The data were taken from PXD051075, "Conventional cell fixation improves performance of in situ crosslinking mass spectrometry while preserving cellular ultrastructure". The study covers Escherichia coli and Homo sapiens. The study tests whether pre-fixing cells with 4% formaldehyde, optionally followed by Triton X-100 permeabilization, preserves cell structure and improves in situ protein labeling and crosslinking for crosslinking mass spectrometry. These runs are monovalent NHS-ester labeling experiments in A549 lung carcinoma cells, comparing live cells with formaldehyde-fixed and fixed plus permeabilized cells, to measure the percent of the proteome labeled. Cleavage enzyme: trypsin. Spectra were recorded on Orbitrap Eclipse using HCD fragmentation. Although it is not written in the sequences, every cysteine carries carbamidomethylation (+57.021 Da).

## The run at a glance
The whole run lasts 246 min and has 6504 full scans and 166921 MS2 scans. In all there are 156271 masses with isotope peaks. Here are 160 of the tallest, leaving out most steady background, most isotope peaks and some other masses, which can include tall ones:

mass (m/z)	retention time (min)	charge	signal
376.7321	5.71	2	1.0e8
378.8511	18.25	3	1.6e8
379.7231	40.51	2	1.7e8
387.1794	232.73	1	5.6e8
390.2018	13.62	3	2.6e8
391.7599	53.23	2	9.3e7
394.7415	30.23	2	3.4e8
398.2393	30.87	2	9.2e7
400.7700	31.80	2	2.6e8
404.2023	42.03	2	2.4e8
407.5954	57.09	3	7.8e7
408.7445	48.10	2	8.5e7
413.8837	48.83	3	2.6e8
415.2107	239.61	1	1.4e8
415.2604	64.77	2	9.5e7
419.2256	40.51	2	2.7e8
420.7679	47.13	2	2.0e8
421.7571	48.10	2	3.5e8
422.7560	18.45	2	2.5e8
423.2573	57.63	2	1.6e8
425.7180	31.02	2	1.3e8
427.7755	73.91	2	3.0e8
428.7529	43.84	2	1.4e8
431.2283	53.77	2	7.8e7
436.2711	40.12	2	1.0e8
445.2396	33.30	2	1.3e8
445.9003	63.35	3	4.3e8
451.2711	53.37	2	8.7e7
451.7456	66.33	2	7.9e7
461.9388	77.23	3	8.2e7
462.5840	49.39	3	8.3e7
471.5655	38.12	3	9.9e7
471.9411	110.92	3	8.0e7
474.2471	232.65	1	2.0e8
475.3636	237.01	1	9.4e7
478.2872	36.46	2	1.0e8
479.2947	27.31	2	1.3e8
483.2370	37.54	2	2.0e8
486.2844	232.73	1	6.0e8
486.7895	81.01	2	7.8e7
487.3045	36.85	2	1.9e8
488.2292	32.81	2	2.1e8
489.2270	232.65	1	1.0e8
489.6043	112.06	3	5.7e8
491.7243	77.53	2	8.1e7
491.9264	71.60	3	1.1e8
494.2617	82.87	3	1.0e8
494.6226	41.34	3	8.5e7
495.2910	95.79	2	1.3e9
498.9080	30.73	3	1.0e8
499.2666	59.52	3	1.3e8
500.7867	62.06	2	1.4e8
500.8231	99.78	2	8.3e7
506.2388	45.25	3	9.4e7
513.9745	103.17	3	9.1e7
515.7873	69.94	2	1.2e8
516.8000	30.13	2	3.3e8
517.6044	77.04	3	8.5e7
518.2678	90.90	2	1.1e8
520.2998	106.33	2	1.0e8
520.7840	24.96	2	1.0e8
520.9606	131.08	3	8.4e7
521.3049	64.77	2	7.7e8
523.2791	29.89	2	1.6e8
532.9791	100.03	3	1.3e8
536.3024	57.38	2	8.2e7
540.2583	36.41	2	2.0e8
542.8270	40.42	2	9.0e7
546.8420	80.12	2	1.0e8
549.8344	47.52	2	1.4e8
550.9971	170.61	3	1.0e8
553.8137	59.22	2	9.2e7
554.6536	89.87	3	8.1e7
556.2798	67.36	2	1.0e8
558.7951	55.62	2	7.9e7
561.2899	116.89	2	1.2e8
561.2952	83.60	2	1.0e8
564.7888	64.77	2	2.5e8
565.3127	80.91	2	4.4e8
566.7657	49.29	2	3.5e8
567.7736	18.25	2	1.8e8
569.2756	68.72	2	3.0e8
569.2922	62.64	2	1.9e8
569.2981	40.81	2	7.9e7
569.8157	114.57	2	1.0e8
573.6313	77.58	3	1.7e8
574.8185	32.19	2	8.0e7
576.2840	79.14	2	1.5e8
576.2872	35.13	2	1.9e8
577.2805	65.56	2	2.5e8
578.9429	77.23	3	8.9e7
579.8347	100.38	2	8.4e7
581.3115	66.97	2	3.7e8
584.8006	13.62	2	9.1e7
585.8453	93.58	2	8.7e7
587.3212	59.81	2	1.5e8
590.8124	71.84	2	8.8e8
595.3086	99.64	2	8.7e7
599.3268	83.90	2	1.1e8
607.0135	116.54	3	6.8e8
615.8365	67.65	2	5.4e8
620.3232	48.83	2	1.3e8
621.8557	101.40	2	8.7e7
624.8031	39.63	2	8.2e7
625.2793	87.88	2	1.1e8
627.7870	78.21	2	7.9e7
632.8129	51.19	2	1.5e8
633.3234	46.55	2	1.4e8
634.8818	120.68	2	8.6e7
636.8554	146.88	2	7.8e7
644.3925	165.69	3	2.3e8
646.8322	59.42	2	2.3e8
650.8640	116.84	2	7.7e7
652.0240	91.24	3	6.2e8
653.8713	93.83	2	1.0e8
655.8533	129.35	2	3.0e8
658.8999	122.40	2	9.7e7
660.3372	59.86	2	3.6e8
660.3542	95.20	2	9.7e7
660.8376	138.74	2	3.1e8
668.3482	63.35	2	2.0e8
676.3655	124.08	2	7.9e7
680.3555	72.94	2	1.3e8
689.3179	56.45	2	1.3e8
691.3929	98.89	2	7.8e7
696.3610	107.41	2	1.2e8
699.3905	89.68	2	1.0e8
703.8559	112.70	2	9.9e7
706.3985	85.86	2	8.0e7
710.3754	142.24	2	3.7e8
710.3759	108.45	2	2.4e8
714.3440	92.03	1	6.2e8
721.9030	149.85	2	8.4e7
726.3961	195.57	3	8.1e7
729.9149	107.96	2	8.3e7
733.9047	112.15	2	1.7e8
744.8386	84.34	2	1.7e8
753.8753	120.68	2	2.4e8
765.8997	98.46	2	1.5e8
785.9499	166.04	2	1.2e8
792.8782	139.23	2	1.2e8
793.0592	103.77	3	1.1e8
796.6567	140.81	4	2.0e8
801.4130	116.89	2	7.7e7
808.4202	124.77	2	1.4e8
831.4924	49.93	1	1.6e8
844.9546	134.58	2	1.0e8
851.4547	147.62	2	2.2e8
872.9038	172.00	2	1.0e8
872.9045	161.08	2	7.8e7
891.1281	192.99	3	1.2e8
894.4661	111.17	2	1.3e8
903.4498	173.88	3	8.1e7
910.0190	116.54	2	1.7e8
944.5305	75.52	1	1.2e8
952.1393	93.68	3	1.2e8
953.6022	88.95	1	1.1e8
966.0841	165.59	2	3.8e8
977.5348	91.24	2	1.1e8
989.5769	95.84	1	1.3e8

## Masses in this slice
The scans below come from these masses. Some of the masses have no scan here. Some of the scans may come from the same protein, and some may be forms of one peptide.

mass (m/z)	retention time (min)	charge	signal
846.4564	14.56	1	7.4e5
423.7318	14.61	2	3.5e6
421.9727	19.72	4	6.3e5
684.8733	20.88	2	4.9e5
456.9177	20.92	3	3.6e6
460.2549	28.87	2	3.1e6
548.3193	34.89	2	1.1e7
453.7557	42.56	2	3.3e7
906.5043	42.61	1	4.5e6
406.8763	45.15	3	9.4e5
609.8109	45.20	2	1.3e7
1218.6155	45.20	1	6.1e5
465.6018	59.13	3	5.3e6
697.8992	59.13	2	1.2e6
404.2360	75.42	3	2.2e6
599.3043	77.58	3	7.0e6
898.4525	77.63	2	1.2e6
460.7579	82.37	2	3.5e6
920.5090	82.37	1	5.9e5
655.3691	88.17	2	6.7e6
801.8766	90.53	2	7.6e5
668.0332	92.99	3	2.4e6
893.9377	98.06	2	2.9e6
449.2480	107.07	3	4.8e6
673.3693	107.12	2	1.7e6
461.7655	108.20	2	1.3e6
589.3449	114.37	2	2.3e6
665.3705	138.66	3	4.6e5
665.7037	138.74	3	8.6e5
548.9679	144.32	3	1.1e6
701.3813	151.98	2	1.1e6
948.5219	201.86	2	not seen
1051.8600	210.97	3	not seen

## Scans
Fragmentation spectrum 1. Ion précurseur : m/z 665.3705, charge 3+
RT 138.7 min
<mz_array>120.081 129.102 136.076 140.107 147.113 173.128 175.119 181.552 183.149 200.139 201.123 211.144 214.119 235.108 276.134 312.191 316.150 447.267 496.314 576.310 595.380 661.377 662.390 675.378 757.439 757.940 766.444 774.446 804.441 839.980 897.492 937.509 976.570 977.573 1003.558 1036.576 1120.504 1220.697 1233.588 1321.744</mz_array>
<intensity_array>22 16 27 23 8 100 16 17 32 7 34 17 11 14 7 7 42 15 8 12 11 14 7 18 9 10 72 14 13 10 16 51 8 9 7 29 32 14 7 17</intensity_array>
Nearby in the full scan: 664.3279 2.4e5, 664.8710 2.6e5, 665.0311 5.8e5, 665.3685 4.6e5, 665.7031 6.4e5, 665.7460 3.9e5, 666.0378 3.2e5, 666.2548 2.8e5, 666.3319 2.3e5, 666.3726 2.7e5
Annotated peaks:
175.119,y1 +R
447.267,y4 +GSK
576.310,y5 +E
675.378,y6 +V
774.446,y7 +V
937.509,y8 +Y
1036.576,y9 +V
1220.697,y10 +K[+56.0262]
1321.744,y11 +T
661.377,y11 2+
766.444,y13 2+ +PL
839.980,y14 2+ +F
897.492,y15 2+ +D
201.123,b2 +SI
316.150,b3 +D
757.439,y13-H2O 2+
173.128,a2
183.149,int PL-CO
211.144,int PL
312.191,int PLT
496.314,int PLTK[+56.0262]
595.380,int PLTK[+56.0262]V
120.081,imm F
136.076,imm Y
757.940,y13-H2O 2+ isotope
ID: SIDFPLTK[+56.0262]VYVVEGSKR
Match probability: 90%

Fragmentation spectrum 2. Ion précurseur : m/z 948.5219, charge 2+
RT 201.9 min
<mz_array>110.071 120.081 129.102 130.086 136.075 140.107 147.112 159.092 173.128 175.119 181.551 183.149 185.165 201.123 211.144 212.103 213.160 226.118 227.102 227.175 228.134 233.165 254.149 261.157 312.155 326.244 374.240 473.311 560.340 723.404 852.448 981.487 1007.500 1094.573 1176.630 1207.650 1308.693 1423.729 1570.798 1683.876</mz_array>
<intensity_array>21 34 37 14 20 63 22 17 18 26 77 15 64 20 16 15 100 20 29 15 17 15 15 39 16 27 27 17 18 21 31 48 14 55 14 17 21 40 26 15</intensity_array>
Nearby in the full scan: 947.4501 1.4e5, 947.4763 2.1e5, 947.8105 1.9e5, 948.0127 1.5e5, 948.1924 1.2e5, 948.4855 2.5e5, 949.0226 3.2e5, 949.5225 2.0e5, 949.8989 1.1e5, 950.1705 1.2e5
Annotated peaks:
147.112,y1 +K
261.157,y2 +N
374.240,y3 +L
560.340,y5 +SV
723.404,y6 +Y
852.448,y7 +E
981.487,y8 +E
1094.573,y9 +L
1207.650,y10 +L
1308.693,y11 +T
1570.798,y13 +FD
1683.876,y14 +L
213.160,b2 +IV
326.244,b3 +L
473.311,b4 +F
1423.729,b12
129.102,y1-H2O
130.086,y1-NH3
185.165,a2
227.175,int LL
228.134,int LN
120.081,imm F
136.075,imm Y
ID: IVLFDTLLEEYSVLNK
Match probability: 99%

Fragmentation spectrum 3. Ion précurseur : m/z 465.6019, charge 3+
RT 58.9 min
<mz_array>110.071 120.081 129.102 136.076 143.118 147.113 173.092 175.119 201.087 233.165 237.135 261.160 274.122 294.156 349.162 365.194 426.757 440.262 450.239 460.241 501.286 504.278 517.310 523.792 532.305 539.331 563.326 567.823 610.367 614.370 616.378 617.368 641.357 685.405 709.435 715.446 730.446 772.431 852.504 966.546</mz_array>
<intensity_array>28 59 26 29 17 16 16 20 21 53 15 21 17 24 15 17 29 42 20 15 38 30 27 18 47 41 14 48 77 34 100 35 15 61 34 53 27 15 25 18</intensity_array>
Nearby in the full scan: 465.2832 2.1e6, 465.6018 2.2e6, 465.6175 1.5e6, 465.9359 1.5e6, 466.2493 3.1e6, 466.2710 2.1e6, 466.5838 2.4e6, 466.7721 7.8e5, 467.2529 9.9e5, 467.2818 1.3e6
Annotated peaks:
175.119,y1 +R
517.310,y4 +AK[+56.0262]S
616.378,y5 +V
715.446,y6 +V
852.504,y7 +H
426.757,y7 2+
966.546,y8 +N
532.305,y9 2+ +P
567.823,y10 2+ +A
641.357,y11 2+ +F
261.160,b2 +IF
523.792,y9-NH3 2+
233.165,a2
237.135,int HV
349.162,int PNH
110.071,imm H
120.081,imm F
ID: IFAPNHVVAK[+56.0262]SR
Match probability: 75%

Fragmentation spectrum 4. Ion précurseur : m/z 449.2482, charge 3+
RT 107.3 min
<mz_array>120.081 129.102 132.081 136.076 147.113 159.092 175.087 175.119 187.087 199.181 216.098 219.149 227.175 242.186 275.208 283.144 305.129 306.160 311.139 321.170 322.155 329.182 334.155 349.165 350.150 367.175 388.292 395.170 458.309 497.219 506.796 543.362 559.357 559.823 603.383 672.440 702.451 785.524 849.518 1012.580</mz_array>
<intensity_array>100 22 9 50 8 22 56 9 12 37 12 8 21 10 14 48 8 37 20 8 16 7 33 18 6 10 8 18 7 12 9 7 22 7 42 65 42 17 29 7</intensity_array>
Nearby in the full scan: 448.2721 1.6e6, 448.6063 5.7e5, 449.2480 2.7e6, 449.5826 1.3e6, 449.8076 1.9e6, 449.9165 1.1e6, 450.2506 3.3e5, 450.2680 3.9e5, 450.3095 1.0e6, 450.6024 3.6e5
Annotated peaks:
147.113,y1 +K
275.208,y2 +K
388.292,y3 +L
603.383,y5 +SQ
702.451,y6 +V
849.518,y7 +F
1012.580,y8 +Y
506.796,y8 2+
334.155,b2 +FW
497.219,b3 +Y
129.102,y1-H2O
306.160,a2
216.098,int SQ
242.186,int LK
283.144,int YF-CO
311.139,int YF
322.155,int WY-CO
329.182,int SQL
350.150,int WY
120.081,imm F
136.076,imm Y
159.092,imm W
ID: FWYFVSQLKK
Match probability: 99%

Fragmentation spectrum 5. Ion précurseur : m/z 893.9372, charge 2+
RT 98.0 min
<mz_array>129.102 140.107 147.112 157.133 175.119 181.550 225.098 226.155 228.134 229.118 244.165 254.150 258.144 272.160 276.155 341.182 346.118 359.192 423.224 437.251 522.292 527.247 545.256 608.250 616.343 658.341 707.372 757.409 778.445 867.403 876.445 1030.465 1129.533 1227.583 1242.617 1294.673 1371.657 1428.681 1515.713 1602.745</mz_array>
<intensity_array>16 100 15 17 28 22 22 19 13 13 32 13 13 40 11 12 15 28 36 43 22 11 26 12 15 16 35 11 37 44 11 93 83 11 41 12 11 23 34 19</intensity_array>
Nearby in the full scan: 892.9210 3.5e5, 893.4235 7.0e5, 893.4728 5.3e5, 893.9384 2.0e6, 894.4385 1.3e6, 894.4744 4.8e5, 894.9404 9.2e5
Annotated peaks:
147.112,y1 +K
276.155,y2 +E
423.224,y3 +F
522.292,y4 +V
707.372,y6 +GQ
867.403,y7 +C
1030.465,y8 +Y
1129.533,y9 +V
1242.617,y10 +I
1371.657,y11 +E
1428.681,y12 +G
1515.713,y13 +S
1602.745,y14 +S
272.160,b2 +K[+56.0262]S
359.192,b3 +S
545.256,b5 +GE
658.341,b6 +I
757.409,b7 +V
129.102,y1-H2O
258.144,y2-H2O
254.150,b2-H2O
341.182,b3-H2O
527.247,b5-H2O
157.133,a1
244.165,a2
228.134,int QV
346.118,int CGQ
ID: K[+56.0262]SSGEIVYCGQVFEK
Match probability: 90%

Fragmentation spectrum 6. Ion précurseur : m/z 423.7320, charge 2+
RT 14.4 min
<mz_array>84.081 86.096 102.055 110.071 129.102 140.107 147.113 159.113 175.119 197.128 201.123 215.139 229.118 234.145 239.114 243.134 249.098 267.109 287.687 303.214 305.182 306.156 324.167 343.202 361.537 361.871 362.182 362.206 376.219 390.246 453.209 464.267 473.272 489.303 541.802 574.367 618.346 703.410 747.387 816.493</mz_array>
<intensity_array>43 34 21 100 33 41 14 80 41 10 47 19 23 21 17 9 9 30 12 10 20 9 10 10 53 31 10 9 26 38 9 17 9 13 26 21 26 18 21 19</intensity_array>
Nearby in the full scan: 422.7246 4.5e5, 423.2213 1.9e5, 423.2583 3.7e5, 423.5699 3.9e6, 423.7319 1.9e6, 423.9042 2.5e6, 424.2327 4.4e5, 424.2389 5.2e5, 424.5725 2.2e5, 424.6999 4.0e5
Annotated peaks:
147.113,y1 +K
234.145,y2 +S
305.182,y3 +A
376.219,y4 +A
489.303,y5 +I
618.346,y6 +E
747.387,y7 +E
229.118,b2 +VE
129.102,y1-H2O
201.123,a2
84.081,imm K-NH3
86.096,imm L/I
102.055,imm E
ID: VEEIAASK
Match probability: 99%

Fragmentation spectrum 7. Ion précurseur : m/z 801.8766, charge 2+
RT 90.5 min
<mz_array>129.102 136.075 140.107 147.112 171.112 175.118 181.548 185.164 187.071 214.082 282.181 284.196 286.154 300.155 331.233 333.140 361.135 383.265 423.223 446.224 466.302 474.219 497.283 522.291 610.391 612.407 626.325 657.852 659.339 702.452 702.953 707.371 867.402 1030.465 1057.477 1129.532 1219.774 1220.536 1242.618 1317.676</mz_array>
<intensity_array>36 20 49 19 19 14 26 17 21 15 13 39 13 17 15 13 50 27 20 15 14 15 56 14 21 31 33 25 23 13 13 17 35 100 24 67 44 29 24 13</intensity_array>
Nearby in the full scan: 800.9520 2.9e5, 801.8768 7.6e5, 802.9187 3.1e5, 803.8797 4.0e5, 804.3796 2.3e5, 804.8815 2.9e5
Against scan 5, the neutral mass is about 184.12 Da lighter. Recurring here: scan 5's y1, y3, y4, y6, y7, y8, y9 and y10. Moved by the same mass: scan 5's b5 to 361.135 (b4 here), b6 to 474.219 (b5 here).
Annotated peaks:
147.112,y1 +K
423.223,y3 +FE
522.291,y4 +V
707.371,y6 +GQ
867.402,y7 +C
1030.465,y8 +Y
1129.532,y9 +V
1242.618,y10 +I
361.135,b4
474.219,b5 +I
129.102,y1-H2O
214.082,b3-H2O
333.140,a4
446.224,a5
300.155,int GEI
136.075,imm Y
ID: SSGEIVYCGQVFEK
Match probability: 99%

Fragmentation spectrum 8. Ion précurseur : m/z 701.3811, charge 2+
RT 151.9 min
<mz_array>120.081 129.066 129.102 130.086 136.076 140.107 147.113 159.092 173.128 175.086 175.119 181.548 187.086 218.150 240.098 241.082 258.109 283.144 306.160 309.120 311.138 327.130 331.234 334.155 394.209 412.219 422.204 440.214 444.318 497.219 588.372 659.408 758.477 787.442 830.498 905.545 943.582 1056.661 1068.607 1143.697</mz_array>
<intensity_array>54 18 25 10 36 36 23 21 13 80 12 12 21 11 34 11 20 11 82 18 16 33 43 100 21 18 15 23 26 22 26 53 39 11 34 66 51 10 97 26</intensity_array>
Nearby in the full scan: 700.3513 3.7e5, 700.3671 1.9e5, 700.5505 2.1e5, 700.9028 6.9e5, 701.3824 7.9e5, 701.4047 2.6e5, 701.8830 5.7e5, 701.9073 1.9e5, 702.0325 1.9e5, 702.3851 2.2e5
Against scan 4, this peptide measures about 56.02 Da heavier. Shared peaks include scan 4's b2, b3 and y1. Shifted by that mass: that scan's y2 to 331.234, y3 to 444.318, y5 to 659.408, y6 to 758.477, y7 to 905.545.
Annotated peaks:
147.113,y1 +K
331.234,y2 +K[+56.0262]
444.318,y3 +L
659.408,y5 +SQ
758.477,y6 +V
905.545,y7 +F
1068.607,y8 +Y
334.155,b2 +FW
497.219,b3 +Y
129.102,y1-H2O
130.086,y1-NH3
306.160,a2
283.144,int YF-CO
311.138,int YF
120.081,imm F
136.076,imm Y
159.092,imm W
ID: FWYFVSQLK[+56.0262]K
Match probability: 90%

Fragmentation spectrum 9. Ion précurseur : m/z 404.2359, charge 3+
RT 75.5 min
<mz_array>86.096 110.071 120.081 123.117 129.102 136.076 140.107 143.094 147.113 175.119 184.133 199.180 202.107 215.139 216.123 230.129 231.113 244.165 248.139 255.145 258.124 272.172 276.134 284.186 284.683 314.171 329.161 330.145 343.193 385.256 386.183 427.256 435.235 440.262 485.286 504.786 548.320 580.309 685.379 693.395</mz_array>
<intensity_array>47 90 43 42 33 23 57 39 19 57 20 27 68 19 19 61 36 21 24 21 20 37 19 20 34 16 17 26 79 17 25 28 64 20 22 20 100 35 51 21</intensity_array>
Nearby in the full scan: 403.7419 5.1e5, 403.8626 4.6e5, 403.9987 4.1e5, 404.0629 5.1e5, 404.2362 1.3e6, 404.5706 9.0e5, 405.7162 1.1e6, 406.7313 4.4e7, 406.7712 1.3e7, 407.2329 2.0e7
Annotated peaks:
175.119,y1 +R
272.172,y2 +P
435.235,y3 +Y
548.320,y4 +L
685.379,y5 +H
343.193,y5 2+
314.171,b2 +K[+56.0262]E
427.256,b3 +L
255.145,y2-NH3
504.786,y8-H2O 2+
86.096,imm L/I
110.071,imm H
136.076,imm Y
ID: K[+56.0262]ELVHLYPR
Match probability: 85%

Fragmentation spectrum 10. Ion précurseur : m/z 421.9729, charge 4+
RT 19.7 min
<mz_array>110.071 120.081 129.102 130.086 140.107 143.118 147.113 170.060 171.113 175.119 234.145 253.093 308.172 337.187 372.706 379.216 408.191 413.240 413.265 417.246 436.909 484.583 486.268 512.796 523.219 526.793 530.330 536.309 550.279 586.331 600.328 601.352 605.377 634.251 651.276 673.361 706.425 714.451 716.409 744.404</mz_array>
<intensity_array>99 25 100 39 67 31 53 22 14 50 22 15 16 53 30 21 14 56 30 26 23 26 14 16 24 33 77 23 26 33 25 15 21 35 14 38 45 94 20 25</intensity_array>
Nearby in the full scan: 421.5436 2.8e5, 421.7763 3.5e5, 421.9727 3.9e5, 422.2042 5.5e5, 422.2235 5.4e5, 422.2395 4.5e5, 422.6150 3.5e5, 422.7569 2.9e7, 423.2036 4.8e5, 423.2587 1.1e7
Annotated peaks:
147.113,y1 +K
234.145,y2 +S
526.793,b8 2+
600.328,b9 2+ +F
484.583,b11 3+ +HD
129.102,y1-H2O
130.086,y1-NH3
110.071,imm H
120.081,imm F
ID: CRRPAVK[+56.0262]QFHDSK
Match probability: 30%

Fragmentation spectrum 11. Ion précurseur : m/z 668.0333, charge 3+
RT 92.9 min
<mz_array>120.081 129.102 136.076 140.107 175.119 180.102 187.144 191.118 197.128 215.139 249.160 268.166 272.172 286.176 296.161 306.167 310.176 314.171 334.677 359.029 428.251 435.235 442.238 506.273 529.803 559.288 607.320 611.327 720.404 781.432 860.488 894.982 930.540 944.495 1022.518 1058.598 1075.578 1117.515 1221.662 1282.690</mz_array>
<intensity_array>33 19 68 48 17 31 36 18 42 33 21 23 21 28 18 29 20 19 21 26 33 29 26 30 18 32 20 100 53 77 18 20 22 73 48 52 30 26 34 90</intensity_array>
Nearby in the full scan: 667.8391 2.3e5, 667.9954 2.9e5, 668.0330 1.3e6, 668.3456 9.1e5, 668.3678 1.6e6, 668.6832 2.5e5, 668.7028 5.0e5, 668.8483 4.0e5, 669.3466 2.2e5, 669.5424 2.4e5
Annotated peaks:
175.119,y1 +R
272.172,y2 +P
611.327,y5 +PNQ
306.167,y5 2+
334.677,y6 2+ +G
781.432,y7 +I
944.495,y8 +Y
1282.690,y11 +PLQ
215.139,b2 +IT
286.176,b3 +A
720.404,b7
930.540,b9 +PL
1058.598,b10 +Q
529.803,b10 2+
1221.662,b11 +Y
197.128,b2-H2O
268.166,b3-H2O
187.144,a2
435.235,int PTHV
136.076,imm Y
ID: ITAPTHVPLQYIGPNQPR
Match probability: 99%

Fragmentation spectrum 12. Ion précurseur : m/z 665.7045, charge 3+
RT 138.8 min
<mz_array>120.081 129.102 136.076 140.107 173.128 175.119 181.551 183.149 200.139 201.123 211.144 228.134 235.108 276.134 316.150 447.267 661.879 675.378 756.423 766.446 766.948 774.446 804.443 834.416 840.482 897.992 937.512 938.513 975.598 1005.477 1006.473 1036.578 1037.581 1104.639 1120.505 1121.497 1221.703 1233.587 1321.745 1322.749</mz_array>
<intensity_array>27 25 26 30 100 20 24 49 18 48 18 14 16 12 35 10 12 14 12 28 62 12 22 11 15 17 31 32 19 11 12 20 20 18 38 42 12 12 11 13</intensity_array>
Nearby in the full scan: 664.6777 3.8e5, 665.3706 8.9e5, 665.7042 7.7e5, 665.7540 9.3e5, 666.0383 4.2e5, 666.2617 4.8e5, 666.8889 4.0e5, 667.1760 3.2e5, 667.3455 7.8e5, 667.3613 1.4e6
Annotated peaks:
175.119,y1 +R
447.267,y4 +GSK
675.378,y6 +VE
774.446,y7 +V
937.512,y8 +Y
1036.578,y9 +V
1321.745,y11 +TK[+56.0262]
766.446,y13 2+ +PL
201.123,b2 +SI
316.150,b3 +D
173.128,a2
183.149,int PL-CO
211.144,int PL
120.081,imm F
136.076,imm Y
766.948,y13 2+ isotope
938.513,y8 isotope
1037.581,y9 isotope
1322.749,y11 isotope
ID: SIDFPLTK[+56.0262]VYVVEGSKR as its M+1 isotope
Match probability: 90%

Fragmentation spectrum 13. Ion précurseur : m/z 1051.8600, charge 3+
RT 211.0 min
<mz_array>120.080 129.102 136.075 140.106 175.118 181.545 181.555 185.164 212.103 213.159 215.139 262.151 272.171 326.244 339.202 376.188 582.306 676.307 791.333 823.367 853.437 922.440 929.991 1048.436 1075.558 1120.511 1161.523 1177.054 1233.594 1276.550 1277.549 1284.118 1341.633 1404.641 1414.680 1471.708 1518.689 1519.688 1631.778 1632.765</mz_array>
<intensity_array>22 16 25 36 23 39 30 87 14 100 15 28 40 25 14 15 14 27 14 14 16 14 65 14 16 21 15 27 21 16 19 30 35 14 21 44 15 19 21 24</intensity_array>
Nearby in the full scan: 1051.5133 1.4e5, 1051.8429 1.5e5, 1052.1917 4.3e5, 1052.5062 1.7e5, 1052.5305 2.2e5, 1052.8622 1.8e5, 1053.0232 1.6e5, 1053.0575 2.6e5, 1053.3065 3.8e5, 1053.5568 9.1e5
Compared with scan 2, this peptide measures about 1257.53 Da heavier. Recurring here: scan 2's b2 and b3. Moved by the same mass: scan 2's y1 to 1404.641 (y12 here), y2 to 1518.689 (y13 here), y3 to 1631.778 (y14 here).
Annotated peaks:
175.118,y1 +R
272.171,y2 +P
676.307,y6
791.333,y7 +D
1048.436,y9 +QE
1161.523,y10 +I
1276.550,y11 +D
1404.641,y12 +K
1518.689,y13 +N
1631.778,y14 +L
1414.680,y24 2+
213.159,b2 +IV
326.244,b3 +L
185.164,a2
215.139,int TL
376.188,int LFD
120.080,imm F
136.075,imm Y
1277.549,y11 isotope
1519.688,y13 isotope
ID: IVLFDTLLEEYSVLNKDIQEDSGMEPR
Match probability: 90%

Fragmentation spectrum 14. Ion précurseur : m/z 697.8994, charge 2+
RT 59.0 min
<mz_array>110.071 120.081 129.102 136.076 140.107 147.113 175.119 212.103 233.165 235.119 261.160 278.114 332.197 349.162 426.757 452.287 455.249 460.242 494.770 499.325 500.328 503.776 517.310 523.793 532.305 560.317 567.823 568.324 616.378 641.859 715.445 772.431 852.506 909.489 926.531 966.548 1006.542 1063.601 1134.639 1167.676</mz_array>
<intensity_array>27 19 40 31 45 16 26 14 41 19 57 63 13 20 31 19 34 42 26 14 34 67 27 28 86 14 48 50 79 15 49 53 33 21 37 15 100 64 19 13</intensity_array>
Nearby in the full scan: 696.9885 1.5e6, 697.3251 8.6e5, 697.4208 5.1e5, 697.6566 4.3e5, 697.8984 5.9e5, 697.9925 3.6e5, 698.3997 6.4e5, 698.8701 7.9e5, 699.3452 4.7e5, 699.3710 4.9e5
Annotated peaks:
175.119,y1 +R
517.310,y4 +AK[+56.0262]S
616.378,y5 +V
715.445,y6 +V
852.506,y7 +H
426.757,y7 2+
966.548,y8 +N
1063.601,y9 +P
532.305,y9 2+
1134.639,y10 +A
567.823,y10 2+
261.160,b2 +IF
332.197,b3 +A
523.793,y9-NH3 2+
233.165,a2
212.103,int PN
349.162,int PNH
110.071,imm H
120.081,imm F
568.324,y10 2+ isotope
ID: IFAPNHVVAK[+56.0262]SR
Match probability: 85%

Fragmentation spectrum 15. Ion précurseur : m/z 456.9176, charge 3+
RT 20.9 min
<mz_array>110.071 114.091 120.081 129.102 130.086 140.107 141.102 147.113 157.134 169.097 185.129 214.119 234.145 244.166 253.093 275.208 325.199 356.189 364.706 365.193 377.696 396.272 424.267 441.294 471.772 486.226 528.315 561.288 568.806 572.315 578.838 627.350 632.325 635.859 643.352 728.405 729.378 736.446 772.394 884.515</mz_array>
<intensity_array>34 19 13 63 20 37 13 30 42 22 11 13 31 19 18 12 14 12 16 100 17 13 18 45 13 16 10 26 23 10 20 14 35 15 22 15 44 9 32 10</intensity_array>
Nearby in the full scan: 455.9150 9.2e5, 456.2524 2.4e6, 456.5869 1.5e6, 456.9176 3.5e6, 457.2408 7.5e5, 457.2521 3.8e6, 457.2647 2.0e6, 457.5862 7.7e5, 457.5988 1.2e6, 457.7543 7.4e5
Annotated peaks:
147.113,y1 +K
234.145,y2 +S
486.226,y4 +HD
325.199,b3 +RPA
424.267,b4 +V
736.446,b6 +K[+56.0262]Q
129.102,y1-H2O
130.086,y1-NH3
396.272,a4
110.071,imm H
120.081,imm F
ID: RPAVK[+56.0262]QFHDSK
Match probability: 85%

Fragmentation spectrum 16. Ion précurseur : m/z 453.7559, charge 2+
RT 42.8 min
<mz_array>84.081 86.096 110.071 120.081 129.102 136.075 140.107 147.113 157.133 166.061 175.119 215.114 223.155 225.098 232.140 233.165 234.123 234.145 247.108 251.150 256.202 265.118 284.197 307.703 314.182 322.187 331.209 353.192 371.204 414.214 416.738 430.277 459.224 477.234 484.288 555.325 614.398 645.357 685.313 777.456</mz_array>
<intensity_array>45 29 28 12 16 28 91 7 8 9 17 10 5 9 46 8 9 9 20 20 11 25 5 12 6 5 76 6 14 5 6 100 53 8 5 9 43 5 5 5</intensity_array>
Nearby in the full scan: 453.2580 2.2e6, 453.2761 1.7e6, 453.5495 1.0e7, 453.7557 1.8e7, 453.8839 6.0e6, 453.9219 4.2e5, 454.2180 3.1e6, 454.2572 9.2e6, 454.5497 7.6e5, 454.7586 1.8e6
Annotated peaks:
175.119,y1 +R
232.140,y2 +G
331.209,y3 +V
430.277,y4 +V
614.398,y5 +K[+56.0262]
307.703,y5 2+
777.456,y6 +Y
477.234,b3 +EYK[+56.0262]
215.114,y2-NH3
314.182,y3-NH3
459.224,b3-H2O
265.118,a2
256.202,int K[+56.0262]V-CO
284.197,int K[+56.0262]V
136.075,imm Y
ID: EYK[+56.0262]VVGR
Match probability: 90%

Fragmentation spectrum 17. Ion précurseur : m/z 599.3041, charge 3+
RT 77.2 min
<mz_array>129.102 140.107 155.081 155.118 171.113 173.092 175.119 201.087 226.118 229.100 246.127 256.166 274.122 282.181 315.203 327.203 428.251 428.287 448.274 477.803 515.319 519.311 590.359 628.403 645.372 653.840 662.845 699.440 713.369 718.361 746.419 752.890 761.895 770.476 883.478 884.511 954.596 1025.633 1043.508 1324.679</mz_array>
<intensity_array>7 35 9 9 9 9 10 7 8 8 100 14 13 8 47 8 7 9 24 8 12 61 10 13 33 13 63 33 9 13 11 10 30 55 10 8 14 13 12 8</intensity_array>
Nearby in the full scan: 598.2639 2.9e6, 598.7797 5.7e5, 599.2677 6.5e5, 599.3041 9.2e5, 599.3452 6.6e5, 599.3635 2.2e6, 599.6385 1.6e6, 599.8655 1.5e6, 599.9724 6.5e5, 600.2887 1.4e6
Annotated peaks:
175.119,y1 +R
645.372,y5
746.419,y6 +T
883.478,y7 +H
1043.508,y8 +C
1324.679,y10 +PK[+56.0262]
662.845,y10 2+
713.369,y11 2+ +T
761.895,y12 2+ +P
274.122,b2 +CL
653.840,y10-H2O 2+
752.890,y12-H2O 2+
246.127,a2
282.181,int PK[+56.0262]
ID: CLPTPK[+56.0262]CHTPPLYR
Match probability: 90%

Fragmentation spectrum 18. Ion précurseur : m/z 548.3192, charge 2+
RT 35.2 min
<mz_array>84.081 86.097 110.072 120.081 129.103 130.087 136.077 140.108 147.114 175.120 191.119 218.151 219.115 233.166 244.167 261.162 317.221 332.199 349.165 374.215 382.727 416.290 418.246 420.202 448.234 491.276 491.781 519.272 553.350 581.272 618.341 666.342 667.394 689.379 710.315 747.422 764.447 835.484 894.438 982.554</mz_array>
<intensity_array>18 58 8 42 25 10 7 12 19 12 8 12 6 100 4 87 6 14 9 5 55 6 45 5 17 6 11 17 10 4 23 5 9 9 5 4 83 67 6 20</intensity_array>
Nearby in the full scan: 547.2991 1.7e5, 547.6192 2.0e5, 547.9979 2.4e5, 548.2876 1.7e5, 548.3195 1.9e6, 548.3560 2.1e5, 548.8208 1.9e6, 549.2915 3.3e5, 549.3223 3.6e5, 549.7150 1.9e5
Against scan 14, the neutral mass is about 299.16 Da lighter. Shared peaks include scan 14's b2 and b3. Moved by the same mass: scan 14's y4 to 218.151 (y2 here), y5 to 317.221 (y3 here), y6 to 416.290 (y4 here), y7 to 553.350 (y5 here), y8 to 667.394 (y6 here).
Annotated peaks:
147.114,y1 +K
218.151,y2 +A
317.221,y3 +V
416.290,y4 +V
553.350,y5 +H
667.394,y6 +N
764.447,y7 +P
382.727,y7 2+
835.484,y8 +A
418.246,y8 2+
982.554,y9 +F
491.781,y9 2+
261.162,b2 +IF
332.199,b3 +A
129.103,y1-H2O
130.087,y1-NH3
747.422,y7-NH3
374.215,y7-NH3 2+
233.166,a2
191.119,int FA-CO
219.115,int FA
349.165,int PNH
420.202,int APNH
448.234,int PNHV
618.341,int PNHVVA
84.081,imm K-NH3
86.097,imm L/I
110.072,imm H
120.081,imm F
ID: IFAPNHVVAK
Match probability: 99%

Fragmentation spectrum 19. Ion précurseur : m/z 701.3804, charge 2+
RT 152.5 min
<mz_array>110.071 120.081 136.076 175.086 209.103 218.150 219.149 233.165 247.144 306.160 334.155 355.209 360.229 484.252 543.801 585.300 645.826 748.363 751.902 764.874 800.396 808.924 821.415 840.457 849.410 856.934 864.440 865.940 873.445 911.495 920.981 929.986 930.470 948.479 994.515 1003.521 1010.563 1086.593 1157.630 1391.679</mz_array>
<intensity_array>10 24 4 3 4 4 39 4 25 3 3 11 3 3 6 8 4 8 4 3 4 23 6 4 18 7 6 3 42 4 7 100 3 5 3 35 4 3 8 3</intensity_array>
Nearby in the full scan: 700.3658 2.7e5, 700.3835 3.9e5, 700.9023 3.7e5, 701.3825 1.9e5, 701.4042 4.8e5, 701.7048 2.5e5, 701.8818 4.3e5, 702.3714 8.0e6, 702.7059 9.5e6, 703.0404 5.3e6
Annotated peaks: none
ID: unidentified

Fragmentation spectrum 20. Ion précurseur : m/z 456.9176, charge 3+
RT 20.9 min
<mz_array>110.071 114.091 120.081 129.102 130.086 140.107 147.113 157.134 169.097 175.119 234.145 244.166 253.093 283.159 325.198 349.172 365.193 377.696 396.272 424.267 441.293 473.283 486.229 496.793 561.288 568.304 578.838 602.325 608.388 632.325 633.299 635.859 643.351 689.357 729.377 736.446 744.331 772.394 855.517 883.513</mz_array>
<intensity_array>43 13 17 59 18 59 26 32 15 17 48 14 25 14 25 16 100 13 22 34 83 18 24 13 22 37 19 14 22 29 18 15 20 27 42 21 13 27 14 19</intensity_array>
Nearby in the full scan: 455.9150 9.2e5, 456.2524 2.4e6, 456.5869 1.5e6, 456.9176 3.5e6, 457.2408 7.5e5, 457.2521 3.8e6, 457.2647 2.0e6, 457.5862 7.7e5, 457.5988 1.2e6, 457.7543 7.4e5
The same precursor as scan 15 and at about the same time. Shared peaks include that scan's b3, b4, b6, y1, y2 and y4.
Annotated peaks:
147.113,y1 +K
234.145,y2 +S
349.172,y3 +D
486.229,y4 +H
633.299,y5 +F
325.198,b3 +RPA
424.267,b4 +V
608.388,b5 +K[+56.0262]
736.446,b6 +Q
883.513,b7 +F
568.304,b9 2+ +HD
129.102,y1-H2O
130.086,y1-NH3
744.331,y6-NH3
396.272,a4
855.517,a7
110.071,imm H
120.081,imm F
ID: RPAVK[+56.0262]QFHDSK
Match probability: 90%

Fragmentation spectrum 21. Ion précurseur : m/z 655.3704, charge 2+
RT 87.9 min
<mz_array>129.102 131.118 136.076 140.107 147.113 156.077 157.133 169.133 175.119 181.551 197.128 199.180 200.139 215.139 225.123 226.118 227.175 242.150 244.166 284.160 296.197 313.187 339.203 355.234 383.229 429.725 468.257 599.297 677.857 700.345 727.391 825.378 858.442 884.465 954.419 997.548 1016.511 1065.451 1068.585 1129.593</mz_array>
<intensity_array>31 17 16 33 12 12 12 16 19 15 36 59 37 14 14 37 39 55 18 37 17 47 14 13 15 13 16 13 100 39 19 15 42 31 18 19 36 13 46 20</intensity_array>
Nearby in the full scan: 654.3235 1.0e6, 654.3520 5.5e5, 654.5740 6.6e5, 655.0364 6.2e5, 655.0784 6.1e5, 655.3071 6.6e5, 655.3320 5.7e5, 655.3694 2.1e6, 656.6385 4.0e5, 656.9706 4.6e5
Annotated peaks:
156.077,y1 +H
468.257,y3 +K[+56.0262]Q
599.297,y4 +M
700.345,y5 +T
884.465,y6 +K[+56.0262]
997.548,y7 +L
1068.585,y8 +A
242.150,b2 +LQ
313.187,b3 +A
225.123,b2-NH3
ID: LQALK[+56.0262]TMK[+56.0262]QH
Match probability: 90%

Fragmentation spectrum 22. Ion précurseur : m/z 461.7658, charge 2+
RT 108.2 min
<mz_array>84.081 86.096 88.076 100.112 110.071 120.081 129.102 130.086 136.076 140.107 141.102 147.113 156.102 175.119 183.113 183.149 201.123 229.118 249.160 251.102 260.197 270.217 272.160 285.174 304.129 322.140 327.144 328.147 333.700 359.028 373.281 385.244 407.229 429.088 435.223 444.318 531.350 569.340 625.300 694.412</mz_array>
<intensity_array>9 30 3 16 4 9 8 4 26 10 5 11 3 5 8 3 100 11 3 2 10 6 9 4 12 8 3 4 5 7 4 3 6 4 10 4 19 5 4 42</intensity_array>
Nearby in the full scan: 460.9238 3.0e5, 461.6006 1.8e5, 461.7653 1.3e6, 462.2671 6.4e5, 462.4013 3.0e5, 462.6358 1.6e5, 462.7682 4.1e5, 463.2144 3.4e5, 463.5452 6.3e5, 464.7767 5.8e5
Annotated peaks:
147.113,y1 +K
260.197,y2 +I
373.281,y3 +L
444.318,y4 +A
531.350,y5 +S
694.412,y6 +Y
229.118,b2 +DL
129.102,y1-H2O
130.086,y1-NH3
201.123,a2
251.102,int YS
272.160,int SAL
304.129,int YSA-H2O
322.140,int YSA
385.244,int SALI
435.223,int LYSA
84.081,imm K-NH3
86.096,imm L/I
136.076,imm Y
ID: DLYSALIK
Match probability: 99%

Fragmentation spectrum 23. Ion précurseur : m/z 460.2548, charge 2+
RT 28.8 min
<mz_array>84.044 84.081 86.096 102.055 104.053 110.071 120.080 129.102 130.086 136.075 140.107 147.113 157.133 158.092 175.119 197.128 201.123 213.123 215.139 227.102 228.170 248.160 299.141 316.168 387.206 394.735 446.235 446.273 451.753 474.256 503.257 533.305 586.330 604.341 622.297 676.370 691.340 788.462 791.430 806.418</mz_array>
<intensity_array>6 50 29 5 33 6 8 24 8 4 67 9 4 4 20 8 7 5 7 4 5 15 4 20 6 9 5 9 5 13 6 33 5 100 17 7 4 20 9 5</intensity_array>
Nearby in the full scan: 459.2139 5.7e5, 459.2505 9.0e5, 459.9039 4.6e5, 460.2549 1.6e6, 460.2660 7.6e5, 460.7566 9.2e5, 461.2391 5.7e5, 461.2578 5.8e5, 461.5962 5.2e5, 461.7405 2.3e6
Annotated peaks:
175.119,y1 +R
446.273,y4 +GTL
533.305,y5 +S
604.341,y6 +A
788.462,y7 +K[+56.0262]
394.735,y7 2+
316.168,b2 +MK[+56.0262]
387.206,b3 +A
158.092,y1-NH3
586.330,y6-H2O
299.141,b2-NH3
197.128,int TL-H2O
215.139,int TL
86.096,imm L/I
104.053,imm M
ID: MK[+56.0262]ASGTLR
Match probability: 90%

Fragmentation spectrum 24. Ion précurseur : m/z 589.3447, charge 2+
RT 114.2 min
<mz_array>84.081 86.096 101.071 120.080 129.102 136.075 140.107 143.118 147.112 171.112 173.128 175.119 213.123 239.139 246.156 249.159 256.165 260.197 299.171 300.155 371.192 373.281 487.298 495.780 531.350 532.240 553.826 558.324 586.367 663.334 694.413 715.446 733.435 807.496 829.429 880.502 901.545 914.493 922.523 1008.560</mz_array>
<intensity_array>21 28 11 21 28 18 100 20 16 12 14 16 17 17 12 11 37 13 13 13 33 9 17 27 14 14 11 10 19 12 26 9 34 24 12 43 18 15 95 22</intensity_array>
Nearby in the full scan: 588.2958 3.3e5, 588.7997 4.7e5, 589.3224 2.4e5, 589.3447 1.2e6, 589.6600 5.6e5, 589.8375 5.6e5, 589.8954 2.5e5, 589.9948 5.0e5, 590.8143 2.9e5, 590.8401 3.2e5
Compared with scan 22, the neutral mass is about 255.16 Da heavier. The peaks in common include scan 22's y1, y2, y3, y5 and y6.
Annotated peaks:
147.112,y1 +K
260.197,y2 +I
373.281,y3 +L
531.350,y5 +SA
694.413,y6 +Y
807.496,y7 +L
922.523,y8 +D
553.826,y9 2+ +K[+56.0262]
256.165,b2 +AK[+56.0262]
371.192,b3 +D
129.102,y1-H2O
239.139,b2-NH3
84.081,imm K-NH3
86.096,imm L/I
136.075,imm Y
ID: AK[+56.0262]DLYSALIK
Match probability: 90%

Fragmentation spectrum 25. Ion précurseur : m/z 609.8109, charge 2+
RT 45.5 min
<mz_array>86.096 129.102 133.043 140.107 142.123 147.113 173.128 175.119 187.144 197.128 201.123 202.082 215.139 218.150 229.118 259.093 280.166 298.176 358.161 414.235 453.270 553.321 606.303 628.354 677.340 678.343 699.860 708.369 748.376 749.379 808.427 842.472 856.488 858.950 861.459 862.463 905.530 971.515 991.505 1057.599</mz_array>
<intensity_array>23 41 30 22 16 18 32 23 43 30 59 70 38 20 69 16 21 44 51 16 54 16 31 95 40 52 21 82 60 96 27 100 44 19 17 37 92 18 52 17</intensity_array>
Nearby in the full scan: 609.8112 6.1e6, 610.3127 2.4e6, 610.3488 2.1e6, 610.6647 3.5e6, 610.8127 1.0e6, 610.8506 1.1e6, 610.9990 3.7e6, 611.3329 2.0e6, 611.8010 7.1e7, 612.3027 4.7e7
Against scan 6, the neutral mass is about 372.16 Da heavier. The peaks in common include scan 6's b2. Moved by the same mass: that scan's y2 to 606.303 (y4 here), y3 to 677.340 (y5 here), y4 to 748.376 (y6 here), y5 to 861.459 (y7 here).
Annotated peaks:
175.119,y1 +R
606.303,y4 +SK[+56.0262]C
677.340,y5 +A
748.376,y6 +A
861.459,y7 +I
229.118,b2 +VE
358.161,b3 +E
201.123,a2
414.235,int AASK[+56.0262]
86.096,imm L/I
133.043,imm C(cam)
ID: VEEIAASK[+56.0262]CR
Match probability: 90%

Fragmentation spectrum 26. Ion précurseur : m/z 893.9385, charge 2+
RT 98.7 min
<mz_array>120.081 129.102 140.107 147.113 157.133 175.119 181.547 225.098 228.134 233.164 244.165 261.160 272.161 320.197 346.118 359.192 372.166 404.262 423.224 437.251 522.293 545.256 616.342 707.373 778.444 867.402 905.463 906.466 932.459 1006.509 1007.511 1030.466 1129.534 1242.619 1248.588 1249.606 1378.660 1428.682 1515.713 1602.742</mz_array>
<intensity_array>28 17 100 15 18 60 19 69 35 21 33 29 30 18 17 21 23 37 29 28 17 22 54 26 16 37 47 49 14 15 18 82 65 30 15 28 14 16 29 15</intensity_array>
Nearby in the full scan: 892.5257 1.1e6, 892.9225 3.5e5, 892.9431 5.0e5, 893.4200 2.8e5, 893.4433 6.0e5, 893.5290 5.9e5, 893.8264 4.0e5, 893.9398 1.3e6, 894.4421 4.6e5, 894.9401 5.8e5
Same precursor as scan 5. Shared peaks include that scan's y6, y7, y8, y9, y10, y12, y13 and y14.
Annotated peaks:
147.113,y1 +K
423.224,y3 +FE
522.293,y4 +V
707.373,y6 +GQ
867.402,y7 +C
1030.466,y8 +Y
1129.534,y9 +V
1242.619,y10 +I
1428.682,y12 +GE
1515.713,y13 +S
1602.742,y14 +S
272.161,b2 +K[+56.0262]S
359.192,b3 +S
545.256,b5 +GE
129.102,y1-H2O
157.133,a1
244.165,a2
228.134,int QV
346.118,int CGQ
120.081,imm F
ID: K[+56.0262]SSGEIVYCGQVFEK
Match probability: 90%

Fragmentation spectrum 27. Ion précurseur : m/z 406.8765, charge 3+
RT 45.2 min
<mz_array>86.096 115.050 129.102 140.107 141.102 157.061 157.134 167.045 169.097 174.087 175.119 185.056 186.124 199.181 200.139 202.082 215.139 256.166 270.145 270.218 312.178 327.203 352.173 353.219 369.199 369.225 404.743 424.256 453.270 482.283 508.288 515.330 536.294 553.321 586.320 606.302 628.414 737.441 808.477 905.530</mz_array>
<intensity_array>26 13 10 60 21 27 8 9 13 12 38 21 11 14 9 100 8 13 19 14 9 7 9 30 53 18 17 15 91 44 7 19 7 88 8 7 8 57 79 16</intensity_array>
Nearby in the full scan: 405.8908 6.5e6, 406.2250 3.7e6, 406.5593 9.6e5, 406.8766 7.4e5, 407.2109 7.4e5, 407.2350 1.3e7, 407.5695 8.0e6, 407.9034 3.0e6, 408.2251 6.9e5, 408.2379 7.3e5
Annotated peaks:
175.119,y1 +R
606.302,y4 +SK[+56.0262]C
86.096,imm L/I
ID: VEEIAASK[+56.0262]CR
Match probability: 25%

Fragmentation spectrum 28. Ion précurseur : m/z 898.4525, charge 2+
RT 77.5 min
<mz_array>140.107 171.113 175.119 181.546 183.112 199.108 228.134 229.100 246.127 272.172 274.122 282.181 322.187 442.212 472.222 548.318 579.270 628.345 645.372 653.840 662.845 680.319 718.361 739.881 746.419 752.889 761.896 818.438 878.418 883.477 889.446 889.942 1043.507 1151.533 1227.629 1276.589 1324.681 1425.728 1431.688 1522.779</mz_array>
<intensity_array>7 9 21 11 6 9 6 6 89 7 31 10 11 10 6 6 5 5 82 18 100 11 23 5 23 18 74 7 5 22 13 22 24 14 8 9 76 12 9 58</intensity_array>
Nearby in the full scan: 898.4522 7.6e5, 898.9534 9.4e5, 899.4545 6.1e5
The same neutral mass as scan 17, in a different charge state and at about the same time. Shared peaks include that scan's y1, y5, y6, y7, y8, y10, y10 2+ and y12 2+.
Annotated peaks:
175.119,y1 +R
548.318,y4 +PLY
645.372,y5 +P
746.419,y6 +T
883.477,y7 +H
1043.507,y8 +C
1227.629,y9 +K[+56.0262]
1324.681,y10 +P
662.845,y10 2+
1425.728,y11 +T
1522.779,y12 +P
761.896,y12 2+
818.438,y13 2+ +L
274.122,b2 +CL
472.222,b4 +PT
1151.533,b9
628.345,y5-NH3
653.840,y10-H2O 2+
752.889,y12-H2O 2+
246.127,a2
889.446,precursor-H2O 2+
889.942,precursor-NH3 2+
171.113,int PT-CO
199.108,int PT
282.181,int PK[+56.0262]
442.212,int PK[+56.0262]C
579.270,int PK[+56.0262]CH
680.319,int PK[+56.0262]CHT
ID: CLPTPK[+56.0262]CHTPPLYR
Match probability: 90%

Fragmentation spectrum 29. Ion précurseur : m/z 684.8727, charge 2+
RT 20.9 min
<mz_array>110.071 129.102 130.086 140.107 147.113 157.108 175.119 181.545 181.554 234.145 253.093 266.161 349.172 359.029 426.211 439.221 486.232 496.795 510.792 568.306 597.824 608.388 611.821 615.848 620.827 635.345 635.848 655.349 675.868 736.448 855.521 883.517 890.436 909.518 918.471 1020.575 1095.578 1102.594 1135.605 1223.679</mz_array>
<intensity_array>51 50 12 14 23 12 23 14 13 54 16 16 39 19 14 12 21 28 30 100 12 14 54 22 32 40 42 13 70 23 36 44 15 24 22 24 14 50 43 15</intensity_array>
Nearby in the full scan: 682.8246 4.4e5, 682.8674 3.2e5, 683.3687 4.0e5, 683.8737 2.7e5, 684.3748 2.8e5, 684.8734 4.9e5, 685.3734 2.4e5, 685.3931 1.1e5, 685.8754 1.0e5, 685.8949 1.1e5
The same neutral mass as scan 15, in a different charge state and at about the same time. Shared peaks include scan 15's b6, y1, y2 and y4.
Annotated peaks:
147.113,y1 +K
234.145,y2 +S
349.172,y3 +D
486.232,y4 +H
608.388,b5
736.448,b6 +Q
883.517,b7 +F
1020.575,b8 +H
510.792,b8 2+
1135.605,b9 +D
568.306,b9 2+
611.821,b10 2+ +S
129.102,y1-H2O
130.086,y1-NH3
597.824,y10-H2O 2+
855.521,a7
675.868,precursor-H2O 2+
253.093,int HD
110.071,imm H
ID: RPAVK[+56.0262]QFHDSK
Match probability: 85%

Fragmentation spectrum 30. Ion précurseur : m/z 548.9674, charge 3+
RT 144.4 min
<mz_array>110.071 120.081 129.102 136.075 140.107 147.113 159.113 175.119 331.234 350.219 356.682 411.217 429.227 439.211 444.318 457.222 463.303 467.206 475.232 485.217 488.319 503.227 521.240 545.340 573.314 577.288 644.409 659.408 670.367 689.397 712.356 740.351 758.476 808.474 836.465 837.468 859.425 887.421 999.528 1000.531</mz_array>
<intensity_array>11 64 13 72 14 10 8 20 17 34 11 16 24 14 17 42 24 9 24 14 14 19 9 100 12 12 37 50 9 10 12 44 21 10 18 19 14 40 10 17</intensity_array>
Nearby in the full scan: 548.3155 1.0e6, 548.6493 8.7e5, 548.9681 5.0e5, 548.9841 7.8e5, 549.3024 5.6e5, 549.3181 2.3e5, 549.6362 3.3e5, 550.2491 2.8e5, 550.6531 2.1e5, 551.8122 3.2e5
Relative to scan 8, this peptide measures about 243.13 Da heavier. Shared peaks include that scan's y1, y2, y3, y5 and y6. Moved by the same mass: scan 8's b2 to 577.288 (b4 here), b3 to 740.351 (b5 here).
Annotated peaks:
147.113,y1 +K
331.234,y2 +K[+56.0262]
444.318,y3 +L
659.408,y5 +SQ
758.476,y6 +V
577.288,b4
740.351,b5 +Y
887.421,b6 +F
129.102,y1-H2O
712.356,a5
859.425,a6
120.081,imm F
136.075,imm Y
ID: SRFWYFVSQLK[+56.0262]K
Match probability: 90%

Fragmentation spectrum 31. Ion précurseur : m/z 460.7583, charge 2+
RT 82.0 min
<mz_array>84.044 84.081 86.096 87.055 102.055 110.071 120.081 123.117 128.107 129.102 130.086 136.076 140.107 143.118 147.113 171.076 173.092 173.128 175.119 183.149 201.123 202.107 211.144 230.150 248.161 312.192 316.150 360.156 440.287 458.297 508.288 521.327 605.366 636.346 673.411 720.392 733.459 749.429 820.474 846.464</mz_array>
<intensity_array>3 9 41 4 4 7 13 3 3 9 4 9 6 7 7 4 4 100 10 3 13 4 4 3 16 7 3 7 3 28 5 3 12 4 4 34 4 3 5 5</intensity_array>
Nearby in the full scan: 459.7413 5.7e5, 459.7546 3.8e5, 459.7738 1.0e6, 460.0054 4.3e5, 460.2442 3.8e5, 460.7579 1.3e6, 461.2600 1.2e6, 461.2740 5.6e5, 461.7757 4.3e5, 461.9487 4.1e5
Against scan 1, the neutral mass is about 1073.59 Da lighter. Shared peaks include that scan's b2 and b3. Shifted by that mass: scan 1's y10 to 147.113 (y1 here), y11 to 248.161 (y2 here).
Annotated peaks:
147.113,y1 +K
248.161,y2 +T
458.297,y4 +PL
605.366,y5 +F
720.392,y6 +D
201.123,b2 +SI
316.150,b3 +D
129.102,y1-H2O
130.086,y1-NH3
230.150,y2-H2O
440.287,y4-H2O
173.128,a2
183.149,int PL-CO
211.144,int PL
312.192,int PLT
360.156,int DFP
84.081,imm K-NH3
86.096,imm L/I
120.081,imm F
ID: SIDFPLTK
Match probability: 99%

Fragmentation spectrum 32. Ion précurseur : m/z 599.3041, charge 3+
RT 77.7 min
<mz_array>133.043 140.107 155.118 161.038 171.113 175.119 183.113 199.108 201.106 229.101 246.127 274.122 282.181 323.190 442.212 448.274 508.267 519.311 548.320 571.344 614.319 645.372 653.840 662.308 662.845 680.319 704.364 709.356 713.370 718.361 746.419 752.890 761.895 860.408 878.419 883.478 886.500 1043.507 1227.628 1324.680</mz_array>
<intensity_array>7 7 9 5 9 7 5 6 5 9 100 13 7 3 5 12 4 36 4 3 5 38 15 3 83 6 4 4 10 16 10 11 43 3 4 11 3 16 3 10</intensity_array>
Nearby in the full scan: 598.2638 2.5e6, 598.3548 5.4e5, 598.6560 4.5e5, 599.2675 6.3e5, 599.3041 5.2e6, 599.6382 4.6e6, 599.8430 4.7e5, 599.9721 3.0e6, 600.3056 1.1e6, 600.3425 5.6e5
The same precursor as scan 17. Shared peaks include that scan's y5, y6, y7, y8, y10, y10 2+, y11 2+ and y12 2+.
Annotated peaks:
175.119,y1 +R
548.320,y4 +PLY
645.372,y5 +P
323.190,y5 2+
746.419,y6 +T
883.478,y7 +H
1043.507,y8 +C
1227.628,y9 +K[+56.0262]
614.319,y9 2+
1324.680,y10 +P
662.845,y10 2+
713.370,y11 2+ +T
761.895,y12 2+ +P
508.267,y12 3+
274.122,b2 +CL
653.840,y10-H2O 2+
704.364,y11-H2O 2+
752.890,y12-H2O 2+
133.043,a1
246.127,a2
171.113,int PT-CO
199.108,int PT
282.181,int PK[+56.0262]
442.212,int PK[+56.0262]C
680.319,int PK[+56.0262]CHT
ID: CLPTPK[+56.0262]CHTPPLYR
Match probability: 90%

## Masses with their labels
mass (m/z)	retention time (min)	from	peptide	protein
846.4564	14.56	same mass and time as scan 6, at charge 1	VEEIAASK	RPL18A
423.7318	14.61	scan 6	VEEIAASK	RPL18A
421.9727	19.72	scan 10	CRRPAVK[+56.0262]QFHDSK (only a guess)	RPL18A, if the peptide is right
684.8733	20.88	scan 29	RPAVK[+56.0262]QFHDSK	RPL18A
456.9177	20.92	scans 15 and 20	RPAVK[+56.0262]QFHDSK	RPL18A
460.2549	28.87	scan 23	MK[+56.0262]ASGTLR	RPL18A
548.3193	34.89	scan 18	IFAPNHVVAK	RPL18A
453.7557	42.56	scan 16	EYK[+56.0262]VVGR	RPL18A
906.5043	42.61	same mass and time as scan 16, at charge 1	EYK[+56.0262]VVGR	RPL18A
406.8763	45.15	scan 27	VEEIAASK[+56.0262]CR (only a guess)	RPL18A, if the peptide is right
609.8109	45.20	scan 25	VEEIAASK[+56.0262]CR	RPL18A
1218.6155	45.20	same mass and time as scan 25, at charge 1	VEEIAASK[+56.0262]CR	RPL18A
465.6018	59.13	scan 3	IFAPNHVVAK[+56.0262]SR (uncertain)	RPL18A, if the peptide is right
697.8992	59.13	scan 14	IFAPNHVVAK[+56.0262]SR	RPL18A
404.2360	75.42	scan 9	K[+56.0262]ELVHLYPR	SARS2
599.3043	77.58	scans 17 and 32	CLPTPK[+56.0262]CHTPPLYR	RPL18A
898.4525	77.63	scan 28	CLPTPK[+56.0262]CHTPPLYR	RPL18A
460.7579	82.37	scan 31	SIDFPLTK	ZMPSTE24
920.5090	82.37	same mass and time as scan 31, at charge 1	SIDFPLTK	ZMPSTE24
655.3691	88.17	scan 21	LQALK[+56.0262]TMK[+56.0262]QH	ZMPSTE24
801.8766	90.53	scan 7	SSGEIVYCGQVFEK	RPL18A
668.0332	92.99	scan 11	ITAPTHVPLQYIGPNQPR	SARS2
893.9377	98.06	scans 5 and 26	K[+56.0262]SSGEIVYCGQVFEK	RPL18A
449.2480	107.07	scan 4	FWYFVSQLKK	RPL18A
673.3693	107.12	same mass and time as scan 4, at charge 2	FWYFVSQLKK	RPL18A
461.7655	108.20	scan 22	DLYSALIK	ZMPSTE24
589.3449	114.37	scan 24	AK[+56.0262]DLYSALIK	ZMPSTE24
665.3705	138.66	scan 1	SIDFPLTK[+56.0262]VYVVEGSKR	ZMPSTE24
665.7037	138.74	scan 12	SIDFPLTK[+56.0262]VYVVEGSKR as its M+1 isotope	ZMPSTE24
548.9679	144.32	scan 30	SRFWYFVSQLK[+56.0262]K	RPL18A
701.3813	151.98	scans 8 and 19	FWYFVSQLK[+56.0262]K	RPL18A
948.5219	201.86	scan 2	IVLFDTLLEEYSVLNK	ZMPSTE24
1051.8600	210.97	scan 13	IVLFDTLLEEYSVLNKDIQEDSGMEPR	ZMPSTE24

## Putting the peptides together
- Scans 1, 2, 12, 13, 21, 22, 24 and 31: 7 peptides of CAAX prenyl protease 1 homolog (ZMPSTE24, O75844). These scans cover residues 244-260, 277-303, 428-437 and 466-475 of its 475 residues.
- Scans 4, 5, 6, 7, 8, 14, 15, 16, 17, 18, 20, 23, 25, 26, 28, 29, 30 and 32: 12 peptides of Large ribosomal subunit protein eL20 (RPL18A, Q02543). These scans cover residues 1-29, 32-53, 56-70 and 129-149 of its 176 residues. Scans 3, 10 and 27 may belong here too.
- Scans 9 and 11: 2 peptides of Serine--tRNA ligase, mitochondrial (SARS2, Q9NP81). These scans cover residues 147-155 and 490-507 of its 518 residues.